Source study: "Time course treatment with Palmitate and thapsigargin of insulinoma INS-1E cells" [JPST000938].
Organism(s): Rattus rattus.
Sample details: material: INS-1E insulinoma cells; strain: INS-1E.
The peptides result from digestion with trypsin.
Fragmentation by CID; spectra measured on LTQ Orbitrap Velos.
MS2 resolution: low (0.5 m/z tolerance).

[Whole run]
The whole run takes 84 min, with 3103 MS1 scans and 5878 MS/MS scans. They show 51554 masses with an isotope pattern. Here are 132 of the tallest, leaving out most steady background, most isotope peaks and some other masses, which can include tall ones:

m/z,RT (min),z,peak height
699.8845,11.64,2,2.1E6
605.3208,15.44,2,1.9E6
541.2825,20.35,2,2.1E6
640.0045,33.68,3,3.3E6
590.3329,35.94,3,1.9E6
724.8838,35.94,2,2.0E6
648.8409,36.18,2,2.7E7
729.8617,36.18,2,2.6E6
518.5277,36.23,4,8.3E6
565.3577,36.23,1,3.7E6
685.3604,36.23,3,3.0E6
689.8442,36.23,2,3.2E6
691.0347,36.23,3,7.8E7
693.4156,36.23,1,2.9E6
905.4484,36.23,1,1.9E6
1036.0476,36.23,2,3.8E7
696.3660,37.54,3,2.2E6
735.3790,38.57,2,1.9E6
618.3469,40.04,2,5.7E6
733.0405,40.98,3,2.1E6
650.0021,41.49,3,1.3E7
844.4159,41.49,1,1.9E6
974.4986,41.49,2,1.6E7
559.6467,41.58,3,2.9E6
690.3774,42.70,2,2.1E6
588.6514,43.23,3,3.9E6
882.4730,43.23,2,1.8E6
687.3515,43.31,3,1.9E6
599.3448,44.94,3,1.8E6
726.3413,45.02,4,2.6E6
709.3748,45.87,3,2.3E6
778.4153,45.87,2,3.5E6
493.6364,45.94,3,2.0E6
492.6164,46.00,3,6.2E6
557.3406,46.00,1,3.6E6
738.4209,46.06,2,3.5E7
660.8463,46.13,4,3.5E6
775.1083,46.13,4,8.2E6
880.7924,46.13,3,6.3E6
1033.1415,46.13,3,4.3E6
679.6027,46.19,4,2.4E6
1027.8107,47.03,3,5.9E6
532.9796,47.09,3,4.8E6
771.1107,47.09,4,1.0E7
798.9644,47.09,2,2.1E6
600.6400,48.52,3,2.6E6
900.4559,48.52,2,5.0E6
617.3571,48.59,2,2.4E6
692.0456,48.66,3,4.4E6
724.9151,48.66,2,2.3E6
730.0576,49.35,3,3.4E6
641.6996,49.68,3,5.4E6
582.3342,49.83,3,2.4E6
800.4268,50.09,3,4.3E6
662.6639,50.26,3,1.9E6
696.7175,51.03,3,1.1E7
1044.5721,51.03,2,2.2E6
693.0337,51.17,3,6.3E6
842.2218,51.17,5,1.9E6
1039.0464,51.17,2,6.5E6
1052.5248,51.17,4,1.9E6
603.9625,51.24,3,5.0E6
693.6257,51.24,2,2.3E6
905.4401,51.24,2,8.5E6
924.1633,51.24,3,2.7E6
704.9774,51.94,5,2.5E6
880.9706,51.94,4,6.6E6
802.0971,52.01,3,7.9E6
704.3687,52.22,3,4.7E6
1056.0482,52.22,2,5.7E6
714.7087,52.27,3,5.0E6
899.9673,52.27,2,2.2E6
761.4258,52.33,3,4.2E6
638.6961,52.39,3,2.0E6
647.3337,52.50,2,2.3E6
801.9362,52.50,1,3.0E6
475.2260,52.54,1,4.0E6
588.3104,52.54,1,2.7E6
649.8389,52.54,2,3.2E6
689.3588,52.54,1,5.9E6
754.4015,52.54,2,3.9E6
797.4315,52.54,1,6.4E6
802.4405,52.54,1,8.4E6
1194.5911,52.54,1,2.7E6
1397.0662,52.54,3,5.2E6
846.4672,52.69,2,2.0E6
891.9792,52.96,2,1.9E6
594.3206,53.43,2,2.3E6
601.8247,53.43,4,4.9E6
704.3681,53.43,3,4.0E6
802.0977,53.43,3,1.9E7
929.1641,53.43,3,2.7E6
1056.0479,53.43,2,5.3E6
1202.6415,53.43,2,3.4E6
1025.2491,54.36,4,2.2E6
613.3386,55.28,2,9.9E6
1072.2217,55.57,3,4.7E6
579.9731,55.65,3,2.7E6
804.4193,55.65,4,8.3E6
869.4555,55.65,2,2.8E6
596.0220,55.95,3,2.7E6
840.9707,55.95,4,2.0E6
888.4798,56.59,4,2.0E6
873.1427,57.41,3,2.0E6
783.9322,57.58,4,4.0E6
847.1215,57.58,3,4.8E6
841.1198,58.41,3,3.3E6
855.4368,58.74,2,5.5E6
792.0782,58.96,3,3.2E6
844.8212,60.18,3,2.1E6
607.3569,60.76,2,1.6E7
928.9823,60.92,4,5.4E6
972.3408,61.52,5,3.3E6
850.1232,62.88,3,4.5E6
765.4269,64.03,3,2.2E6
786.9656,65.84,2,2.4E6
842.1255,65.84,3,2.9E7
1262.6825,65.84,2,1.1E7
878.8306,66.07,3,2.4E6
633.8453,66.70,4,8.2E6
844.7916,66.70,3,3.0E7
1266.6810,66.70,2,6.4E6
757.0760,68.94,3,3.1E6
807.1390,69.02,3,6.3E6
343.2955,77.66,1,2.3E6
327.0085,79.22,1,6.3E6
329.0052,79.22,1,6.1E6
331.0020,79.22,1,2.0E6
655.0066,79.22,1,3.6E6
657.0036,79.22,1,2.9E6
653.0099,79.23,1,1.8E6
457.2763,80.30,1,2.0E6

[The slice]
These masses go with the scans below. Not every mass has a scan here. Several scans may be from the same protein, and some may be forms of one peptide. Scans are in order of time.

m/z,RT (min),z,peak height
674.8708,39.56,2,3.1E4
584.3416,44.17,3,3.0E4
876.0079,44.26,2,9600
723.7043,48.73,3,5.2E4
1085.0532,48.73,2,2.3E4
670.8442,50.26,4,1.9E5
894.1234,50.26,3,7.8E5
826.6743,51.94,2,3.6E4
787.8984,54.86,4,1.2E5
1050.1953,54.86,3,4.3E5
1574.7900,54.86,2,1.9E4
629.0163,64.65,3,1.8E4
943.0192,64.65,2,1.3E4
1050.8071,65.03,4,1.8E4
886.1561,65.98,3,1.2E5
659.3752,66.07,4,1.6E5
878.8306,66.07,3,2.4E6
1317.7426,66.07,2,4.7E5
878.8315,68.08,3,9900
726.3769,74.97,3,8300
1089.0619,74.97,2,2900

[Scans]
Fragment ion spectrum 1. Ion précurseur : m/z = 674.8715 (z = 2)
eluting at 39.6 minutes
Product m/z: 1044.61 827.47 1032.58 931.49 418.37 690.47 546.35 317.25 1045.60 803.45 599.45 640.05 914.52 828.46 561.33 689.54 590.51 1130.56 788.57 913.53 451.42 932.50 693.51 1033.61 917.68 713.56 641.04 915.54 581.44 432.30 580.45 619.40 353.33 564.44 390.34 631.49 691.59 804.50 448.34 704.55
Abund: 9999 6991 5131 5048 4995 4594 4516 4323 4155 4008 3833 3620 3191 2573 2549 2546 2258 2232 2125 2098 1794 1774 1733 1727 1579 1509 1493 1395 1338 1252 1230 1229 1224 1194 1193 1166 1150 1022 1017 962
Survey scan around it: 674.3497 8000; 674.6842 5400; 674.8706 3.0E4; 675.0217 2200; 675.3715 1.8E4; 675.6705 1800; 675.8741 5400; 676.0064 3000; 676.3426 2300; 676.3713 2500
Marked peaks: 317.25 y3 +AAR, 432.30 y4 +D, 561.33 y5 +E, 690.47 y6 +E, 803.45 y7 +I, 931.49 y8 +Q, 418.37 b1 +[iTRAQ8plex]-L, 546.35 b2 +Q, 788.57 b4 +IE, 917.68 b5 +E, 1032.58 b6 +D, 913.53 y8-H2O, 914.52 y8-NH3, 390.34 a1, 631.49 a3, 691.59 y6 isotope, 804.50 y7 isotope, 915.54 y8-NH3 isotope, 932.50 y8 isotope, 1033.61 b6 isotope
Top candidate: [iTRAQ8plex]-LQIEEDAAR (0.99)
Source protein: Envoplakin (Evpl, A6HKV2, Rattus norvegicus)

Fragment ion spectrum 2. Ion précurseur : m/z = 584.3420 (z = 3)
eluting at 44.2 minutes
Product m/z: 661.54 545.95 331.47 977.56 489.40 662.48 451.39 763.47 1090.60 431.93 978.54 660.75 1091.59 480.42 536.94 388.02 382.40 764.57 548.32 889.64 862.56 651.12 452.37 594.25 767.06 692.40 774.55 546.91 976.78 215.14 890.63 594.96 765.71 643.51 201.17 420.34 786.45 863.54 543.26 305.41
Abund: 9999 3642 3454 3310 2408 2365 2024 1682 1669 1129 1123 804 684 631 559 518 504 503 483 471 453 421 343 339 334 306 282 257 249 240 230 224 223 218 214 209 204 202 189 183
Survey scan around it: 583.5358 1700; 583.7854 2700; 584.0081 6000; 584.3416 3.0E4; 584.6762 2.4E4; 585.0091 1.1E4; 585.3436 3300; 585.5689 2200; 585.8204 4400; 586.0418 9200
Marked peaks: 451.39 y1 +K[iTRAQ8plex], 661.54 y3 +PL, 331.47 y3++, 774.55 y4 +L, 388.02 y4++, 889.64 y5 +D, 420.34 b1 +[iTRAQ8plex]-D, 548.32 b2 +Q, 692.40 b4 +SG, 763.47 b5 +A, 382.40 b5++, 862.56 b6 +V, 431.93 b6++, 977.56 b7 +D, 489.40 b7++, 1090.60 b8 +L, 545.95 b8++, 651.12 b10++ +PL, 643.51 y3-H2O, 480.42 b7-H2O++, 536.94 b8-H2O++, 452.37 y1 isotope, 662.48 y3 isotope, 764.57 b5 isotope, 863.54 b6 isotope, 890.63 y5 isotope, 978.54 b7 isotope, 1091.59 b8 isotope
Top candidate: [iTRAQ8plex]-DQSGAVDLPLK[iTRAQ8plex] (0.99)
Source protein: XIAP associated factor 1 (Xaf1, A0ABK0M5E1, Rattus norvegicus)

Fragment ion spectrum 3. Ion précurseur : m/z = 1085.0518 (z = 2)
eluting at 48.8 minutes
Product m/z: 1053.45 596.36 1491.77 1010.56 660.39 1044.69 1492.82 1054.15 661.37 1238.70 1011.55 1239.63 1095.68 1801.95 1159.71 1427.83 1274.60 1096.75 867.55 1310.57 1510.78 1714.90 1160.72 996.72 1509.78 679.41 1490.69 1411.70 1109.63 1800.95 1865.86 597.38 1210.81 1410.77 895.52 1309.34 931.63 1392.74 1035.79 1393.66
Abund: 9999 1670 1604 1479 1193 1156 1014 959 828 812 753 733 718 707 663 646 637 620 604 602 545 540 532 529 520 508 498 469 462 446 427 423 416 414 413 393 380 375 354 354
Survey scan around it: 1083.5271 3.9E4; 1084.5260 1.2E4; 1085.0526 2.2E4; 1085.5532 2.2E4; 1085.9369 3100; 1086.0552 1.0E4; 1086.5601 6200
Marked peaks: 660.39 y5, 931.63 y8 +ATV, 1159.71 y10 +VE, 1274.60 y11 +D, 1490.69 y13 +SE, 679.41 b4, 895.52 b6 +SE, 1010.56 b7 +D, 1109.63 b8 +V, 1238.70 b9 +E, 1410.77 b11 +AT, 1509.78 b12 +V, 1392.74 b11-H2O, 1491.77 b12-H2O, 867.55 a6, 1011.55 b7 isotope, 1160.72 y10 isotope, 1239.63 b9 isotope, 1393.66 b11-H2O isotope, 1492.82 b12-H2O isotope, 1510.78 b12 isotope
Top candidate: [iTRAQ8plex]-SSTVSEDVEATVPM[Oxidation]LQR (0.99)
Source protein: Volume-regulated anion channel subunit LRRC8A (Lrrc8a, Q4V8I7, Rattus norvegicus)

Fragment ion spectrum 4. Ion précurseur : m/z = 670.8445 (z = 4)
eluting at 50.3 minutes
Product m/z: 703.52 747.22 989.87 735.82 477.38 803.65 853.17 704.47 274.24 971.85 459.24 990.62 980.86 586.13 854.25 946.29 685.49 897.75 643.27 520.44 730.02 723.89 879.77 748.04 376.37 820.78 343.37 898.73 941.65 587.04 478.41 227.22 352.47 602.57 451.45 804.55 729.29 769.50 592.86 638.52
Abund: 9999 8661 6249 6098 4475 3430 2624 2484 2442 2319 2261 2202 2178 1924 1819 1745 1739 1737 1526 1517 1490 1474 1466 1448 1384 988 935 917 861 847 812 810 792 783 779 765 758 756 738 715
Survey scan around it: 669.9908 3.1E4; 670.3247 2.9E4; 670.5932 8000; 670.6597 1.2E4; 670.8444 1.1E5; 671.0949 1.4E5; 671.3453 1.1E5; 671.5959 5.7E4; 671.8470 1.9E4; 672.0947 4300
Marked peaks: 274.24 y2 +VR, 602.57 y10++, 747.22 y13++ +SSD, 803.65 y14++ +L, 897.75 y16++ +ST, 989.87 y18++ +PS, 735.82 y20+++ +PE, 769.50 y21+++ +T, 376.37 b1 +[iTRAQ8plex]-A, 477.38 b2 +T, 352.47 b4++ +PE, 638.52 b10++, 592.86 y16-H2O+++, 685.49 b4-H2O, 459.24 b2-H2O or y7++, 703.52 b4 or y12++, 478.41 b2 isotope
Top candidate: [iTRAQ8plex]-ATPEPSSTLSSDTVSRLEEDVR (0.90)
Source protein: Coronin-1A (Coro1a, Q91ZN1, Rattus norvegicus)

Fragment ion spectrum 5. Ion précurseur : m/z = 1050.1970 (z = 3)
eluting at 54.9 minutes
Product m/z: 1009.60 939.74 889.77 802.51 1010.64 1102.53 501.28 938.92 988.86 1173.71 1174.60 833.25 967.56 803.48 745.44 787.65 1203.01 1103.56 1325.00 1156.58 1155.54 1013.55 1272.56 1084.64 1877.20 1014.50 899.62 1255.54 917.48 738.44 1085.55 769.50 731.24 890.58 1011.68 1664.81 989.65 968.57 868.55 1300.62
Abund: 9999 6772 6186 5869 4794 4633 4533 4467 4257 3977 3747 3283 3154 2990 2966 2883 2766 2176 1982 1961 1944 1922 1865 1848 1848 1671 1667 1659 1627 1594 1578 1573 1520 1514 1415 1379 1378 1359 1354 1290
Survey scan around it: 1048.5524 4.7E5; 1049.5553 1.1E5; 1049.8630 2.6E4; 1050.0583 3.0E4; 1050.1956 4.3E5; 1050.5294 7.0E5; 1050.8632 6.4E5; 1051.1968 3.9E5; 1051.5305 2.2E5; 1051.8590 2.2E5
Marked peaks: 501.28 y4, 745.44 y6 +PM[Oxidation], 802.51 y7 +G, 917.48 y8 +D, 1102.53 y10 +AN, 1173.71 y11 +A, 1272.56 y12 +V, 1009.60 b7, 1664.81 b13, 833.25 b13++, 889.77 b14++ +L, 1877.20 b15 +V, 938.92 b15++, 988.86 b16++ +V, 1203.01 b21++, 1325.00 b23++ +PM[Oxidation], 1084.64 y10-H2O, 1155.54 y11-H2O, 1255.54 y12-NH3, 1156.58 y22++ or y11-NH3, 803.48 y7 isotope, 1010.64 b7 isotope, 1085.55 y10-H2O isotope, 1103.56 y10 isotope
Top candidate: [iTRAQ8plex]-NM[Oxidation]ITGTAPLDGC[Carbamidomethyl]ILVVAANDGPM[Oxidation]PQTR (0.90)
Source protein: Elongation factor Tu, mitochondrial (Tufm, P85834, Rattus norvegicus)

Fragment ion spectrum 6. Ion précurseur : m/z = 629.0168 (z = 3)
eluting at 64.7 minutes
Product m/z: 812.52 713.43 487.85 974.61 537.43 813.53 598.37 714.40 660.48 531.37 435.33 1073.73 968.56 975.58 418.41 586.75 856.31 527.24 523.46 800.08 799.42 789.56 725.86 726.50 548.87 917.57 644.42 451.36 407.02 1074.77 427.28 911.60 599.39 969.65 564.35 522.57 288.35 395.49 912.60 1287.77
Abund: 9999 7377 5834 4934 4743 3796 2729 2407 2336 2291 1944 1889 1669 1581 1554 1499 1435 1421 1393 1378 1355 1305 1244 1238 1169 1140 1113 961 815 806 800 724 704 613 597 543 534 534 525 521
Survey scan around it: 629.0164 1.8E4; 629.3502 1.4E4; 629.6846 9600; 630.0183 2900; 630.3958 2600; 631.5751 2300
Marked peaks: 288.35 y2 +LR, 435.33 y3 +F, 598.37 y4 +Y, 713.43 y5 +D, 812.52 y6 +V, 407.02 y6++, 911.60 y7 +V, 968.56 y8 +G, 548.87 y9++ +Q, 418.41 b1 +[iTRAQ8plex]-L, 531.37 b2 +L, 660.48 b3 +E, 789.56 b4 +E, 395.49 b4++, 917.57 b5 +Q, 974.61 b6 +G, 487.85 b6++, 1073.73 b7 +V, 537.43 b7++, 586.75 b8++ +V, 1287.77 b9 +D, 644.42 b9++, 799.42 b11++ +YF, 856.31 b12++ +L, 599.39 y4 isotope, 714.40 y5 isotope, 813.53 y6 isotope, 912.60 y7 isotope, 969.65 y8 isotope, 975.58 b6 isotope, 1074.77 b7 isotope
Top candidate: [iTRAQ8plex]-LLEEQGVVDYFLR (0.99)
Source protein: CTP synthase (Ctps1, A0ABK0L143, Rattus norvegicus)

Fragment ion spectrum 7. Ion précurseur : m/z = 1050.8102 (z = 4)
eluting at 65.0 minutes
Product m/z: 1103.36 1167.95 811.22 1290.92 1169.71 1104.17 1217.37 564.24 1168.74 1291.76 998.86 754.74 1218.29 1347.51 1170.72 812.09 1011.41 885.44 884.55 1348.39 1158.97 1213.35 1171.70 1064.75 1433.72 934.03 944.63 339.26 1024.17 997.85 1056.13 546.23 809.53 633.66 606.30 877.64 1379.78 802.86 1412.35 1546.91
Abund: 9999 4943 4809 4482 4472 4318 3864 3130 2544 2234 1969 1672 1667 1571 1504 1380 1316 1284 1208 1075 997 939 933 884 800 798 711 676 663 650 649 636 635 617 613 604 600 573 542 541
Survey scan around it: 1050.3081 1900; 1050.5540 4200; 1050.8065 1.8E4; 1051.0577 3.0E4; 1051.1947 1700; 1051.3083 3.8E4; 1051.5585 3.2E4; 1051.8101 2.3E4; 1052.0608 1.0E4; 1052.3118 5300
Marked peaks: 1064.75 y6, 997.85 y15++, 1103.36 y17++ +NP, 1167.95 y18++ +E, 1217.37 y19++ +V, 1290.92 y20++ +F, 1347.51 y21++ +L, 1011.41 y24+++ +PLQ, 1213.35 y30+++, 564.24 b3 +[iTRAQ8plex]-TSA, 1169.71 b9, 1379.78 b11 +PL, 754.74 b12++ +Q, 811.22 b13++ +L, 934.03 b15++ +FV, 998.86 b16++ +E, 1158.97 y18-H2O++, 884.55 a7 or b14++, 1170.72 b9 isotope
Top candidate: [iTRAQ8plex]-TSAPPPGEQPLQLFVENPSEEDAAIVDK[iTRAQ8plex]ILAC[Carbamidomethyl]R (0.90)
Source protein: Chromodomain helicase DNA binding protein 9 (Chd9, A0A0G2JXQ2, Rattus norvegicus)

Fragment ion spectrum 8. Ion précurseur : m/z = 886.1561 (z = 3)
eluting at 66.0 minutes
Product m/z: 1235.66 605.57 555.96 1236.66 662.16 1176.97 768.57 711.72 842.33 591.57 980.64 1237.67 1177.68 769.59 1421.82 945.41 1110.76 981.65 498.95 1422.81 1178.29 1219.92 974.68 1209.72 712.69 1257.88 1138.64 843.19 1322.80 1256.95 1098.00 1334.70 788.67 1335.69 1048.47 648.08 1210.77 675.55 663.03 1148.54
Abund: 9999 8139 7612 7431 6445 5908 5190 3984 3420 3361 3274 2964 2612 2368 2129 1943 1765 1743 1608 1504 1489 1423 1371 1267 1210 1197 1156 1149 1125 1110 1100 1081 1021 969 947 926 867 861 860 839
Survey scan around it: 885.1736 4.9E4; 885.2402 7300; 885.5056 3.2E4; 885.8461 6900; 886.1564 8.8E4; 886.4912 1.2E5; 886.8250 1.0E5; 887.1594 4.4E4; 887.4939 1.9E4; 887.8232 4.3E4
Marked peaks: none made
Top candidate: no peptide assigned

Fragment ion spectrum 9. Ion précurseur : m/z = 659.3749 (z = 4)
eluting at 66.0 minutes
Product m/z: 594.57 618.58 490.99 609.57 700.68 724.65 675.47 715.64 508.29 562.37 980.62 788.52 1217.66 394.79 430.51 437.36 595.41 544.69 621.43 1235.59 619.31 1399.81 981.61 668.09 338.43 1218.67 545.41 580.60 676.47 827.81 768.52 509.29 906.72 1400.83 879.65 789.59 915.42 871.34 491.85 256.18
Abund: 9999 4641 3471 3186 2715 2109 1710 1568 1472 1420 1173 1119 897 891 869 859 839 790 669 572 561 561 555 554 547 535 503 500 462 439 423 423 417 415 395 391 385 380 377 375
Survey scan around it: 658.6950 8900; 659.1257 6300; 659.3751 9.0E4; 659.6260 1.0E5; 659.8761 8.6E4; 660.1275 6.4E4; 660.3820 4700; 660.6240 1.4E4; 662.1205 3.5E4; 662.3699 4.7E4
Marked peaks: 437.36 y3 +YVR, 508.29 y4 +A, 621.43 y5 +L, 490.99 y8++ +PDF, 1235.59 y11 +PGT, 618.58 y11++, 668.09 y12++ +V, 724.65 y13++ +I, 562.37 b3 +[iTRAQ8plex]-GTV, 675.47 b4 +L, 788.52 b5 +L, 394.79 b5++, 430.51 b6++ +A, 594.57 b9++ +DNV, 1399.81 b11 +IV, 700.68 b11++, 256.18 y2-H2O, 1217.66 y11-H2O, 609.57 y11-H2O++, 715.64 y13-H2O++, 879.65 y16-H2O++, 980.62 y8 or y18++, 509.29 y4 isotope, 676.47 b4 isotope, 789.59 b5 isotope, 1400.83 b11 isotope
Top candidate: [iTRAQ8plex]-GTVLLADNVIVPGTPDFLAYVR (0.99)
Source protein: Catechol O-methyltransferase (Comt, P22734, Rattus norvegicus)

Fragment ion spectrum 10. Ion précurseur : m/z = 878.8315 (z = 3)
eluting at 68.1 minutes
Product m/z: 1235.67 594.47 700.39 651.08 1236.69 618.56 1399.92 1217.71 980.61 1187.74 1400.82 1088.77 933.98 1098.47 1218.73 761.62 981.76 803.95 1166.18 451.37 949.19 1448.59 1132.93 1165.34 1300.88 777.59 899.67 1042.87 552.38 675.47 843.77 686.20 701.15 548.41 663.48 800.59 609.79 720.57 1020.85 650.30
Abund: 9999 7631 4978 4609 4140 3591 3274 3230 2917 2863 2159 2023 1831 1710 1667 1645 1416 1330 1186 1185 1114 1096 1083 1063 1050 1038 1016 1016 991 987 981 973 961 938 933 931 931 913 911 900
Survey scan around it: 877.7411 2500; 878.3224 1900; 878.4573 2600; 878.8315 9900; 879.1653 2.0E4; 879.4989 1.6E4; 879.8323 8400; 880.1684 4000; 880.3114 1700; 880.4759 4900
The same neutral mass as scan 9, in a different charge state, but 2 min later. Shared peaks include that scan's b4, b9++, b11, b11++, y11 and y11++.
Marked peaks: 980.61 y8, 1235.67 y11 +PGT, 618.56 y11++, 675.47 b4, 1088.77 b8, 1187.74 b9 +V, 594.47 b9++, 1300.88 b10 +I, 651.08 b10++, 1399.92 b11 +V, 700.39 b11++, 777.59 b13++ +PG, 933.98 b16++ +TPD, 981.76 y8 isotope, 1236.69 y11 isotope, 1400.82 b11 isotope
Top candidate: [iTRAQ8plex]-GTVLLADNVIVPGTPDFLAYVR (0.90)
Source protein: Catechol O-methyltransferase (Comt, P22734, Rattus norvegicus)

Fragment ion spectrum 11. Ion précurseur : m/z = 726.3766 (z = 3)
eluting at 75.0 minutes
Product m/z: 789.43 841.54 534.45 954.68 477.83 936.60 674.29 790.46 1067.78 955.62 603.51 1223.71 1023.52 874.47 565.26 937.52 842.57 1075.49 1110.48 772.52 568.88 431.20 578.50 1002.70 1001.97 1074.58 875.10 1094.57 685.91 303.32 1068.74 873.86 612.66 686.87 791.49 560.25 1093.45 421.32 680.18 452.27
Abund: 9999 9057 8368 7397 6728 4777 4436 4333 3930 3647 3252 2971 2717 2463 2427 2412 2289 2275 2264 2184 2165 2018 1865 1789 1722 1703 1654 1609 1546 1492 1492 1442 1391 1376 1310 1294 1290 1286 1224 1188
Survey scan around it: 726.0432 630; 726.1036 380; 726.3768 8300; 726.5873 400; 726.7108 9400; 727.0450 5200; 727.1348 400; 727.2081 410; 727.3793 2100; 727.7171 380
Marked peaks: 303.32 y2 +QR, 431.20 y3 +Q, 560.25 y4 +E, 674.29 y5 +N, 789.43 y6 +D, 936.60 y7 +F, 1023.52 y8 +S, 1110.48 y9 +S, 1223.71 y10 +L, 452.27 b1 +[iTRAQ8plex]-F, 565.26 b2 +L, 841.54 b4 +FE, 421.32 b4++, 954.68 b5 +I, 477.83 b5++, 1067.78 b6 +L, 534.45 b6++, 873.86 b12++, 1001.97 b14++ +QQ, 603.51 y10-H2O++, 568.88 b7-H2O++, 685.91 b9-H2O++, 612.66 y10++ or b8-H2O++, 790.46 y6 isotope, 842.57 b4 isotope, 937.52 y7 isotope, 955.62 b5 isotope, 1068.74 b6 isotope
Top candidate: [iTRAQ8plex]-FLFEILSSFDNEQQR (0.99)
Source protein: E3 ubiquitin-protein ligase TRIP12 (Trip12, F1LP64, Rattus norvegicus)

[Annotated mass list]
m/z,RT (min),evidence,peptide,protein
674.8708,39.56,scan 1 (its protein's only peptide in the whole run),[iTRAQ8plex]-LQIEEDAAR,Evpl (rests on one peptide)
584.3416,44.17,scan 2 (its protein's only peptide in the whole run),[iTRAQ8plex]-DQSGAVDLPLK[iTRAQ8plex],Xaf1 (rests on one peptide)
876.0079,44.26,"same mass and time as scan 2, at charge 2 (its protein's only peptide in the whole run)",[iTRAQ8plex]-DQSGAVDLPLK[iTRAQ8plex],Xaf1 (rests on one peptide)
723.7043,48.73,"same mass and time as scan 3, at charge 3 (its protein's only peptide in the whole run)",[iTRAQ8plex]-SSTVSEDVEATVPM[Oxidation]LQR,Lrrc8a (rests on one peptide)
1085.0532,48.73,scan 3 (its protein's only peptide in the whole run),[iTRAQ8plex]-SSTVSEDVEATVPM[Oxidation]LQR,Lrrc8a (rests on one peptide)
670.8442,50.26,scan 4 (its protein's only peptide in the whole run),[iTRAQ8plex]-ATPEPSSTLSSDTVSRLEEDVR,Coro1a (rests on one peptide)
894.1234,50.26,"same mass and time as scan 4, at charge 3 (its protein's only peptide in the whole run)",[iTRAQ8plex]-ATPEPSSTLSSDTVSRLEEDVR,Coro1a (rests on one peptide)
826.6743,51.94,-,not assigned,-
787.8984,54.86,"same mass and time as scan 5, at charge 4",[iTRAQ8plex]-NM[Oxidation]ITGTAPLDGC[Carbamidomethyl]ILVVAANDGPM[Oxidation]PQTR,Tufm
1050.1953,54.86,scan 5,[iTRAQ8plex]-NM[Oxidation]ITGTAPLDGC[Carbamidomethyl]ILVVAANDGPM[Oxidation]PQTR,Tufm
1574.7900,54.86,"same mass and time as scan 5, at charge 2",[iTRAQ8plex]-NM[Oxidation]ITGTAPLDGC[Carbamidomethyl]ILVVAANDGPM[Oxidation]PQTR,Tufm
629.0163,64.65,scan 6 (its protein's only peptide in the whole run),[iTRAQ8plex]-LLEEQGVVDYFLR,Ctps1 (rests on one peptide)
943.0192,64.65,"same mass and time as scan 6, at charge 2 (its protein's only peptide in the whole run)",[iTRAQ8plex]-LLEEQGVVDYFLR,Ctps1 (rests on one peptide)
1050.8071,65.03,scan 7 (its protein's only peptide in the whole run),[iTRAQ8plex]-TSAPPPGEQPLQLFVENPSEEDAAIVDK[iTRAQ8plex]ILAC[Carbamidomethyl]R,Chd9 (rests on one peptide)
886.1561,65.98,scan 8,not assigned,-
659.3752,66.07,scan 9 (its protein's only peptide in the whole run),[iTRAQ8plex]-GTVLLADNVIVPGTPDFLAYVR,Comt (rests on one peptide)
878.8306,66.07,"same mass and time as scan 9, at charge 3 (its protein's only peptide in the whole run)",[iTRAQ8plex]-GTVLLADNVIVPGTPDFLAYVR,Comt (rests on one peptide)
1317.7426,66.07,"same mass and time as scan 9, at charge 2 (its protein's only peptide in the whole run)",[iTRAQ8plex]-GTVLLADNVIVPGTPDFLAYVR,Comt (rests on one peptide)
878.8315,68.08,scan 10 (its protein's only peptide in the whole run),[iTRAQ8plex]-GTVLLADNVIVPGTPDFLAYVR,Comt (rests on one peptide)
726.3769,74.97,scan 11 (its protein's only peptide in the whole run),[iTRAQ8plex]-FLFEILSSFDNEQQR,Trip12 (rests on one peptide)
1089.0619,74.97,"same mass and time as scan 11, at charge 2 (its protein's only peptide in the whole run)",[iTRAQ8plex]-FLFEILSSFDNEQQR,Trip12 (rests on one peptide)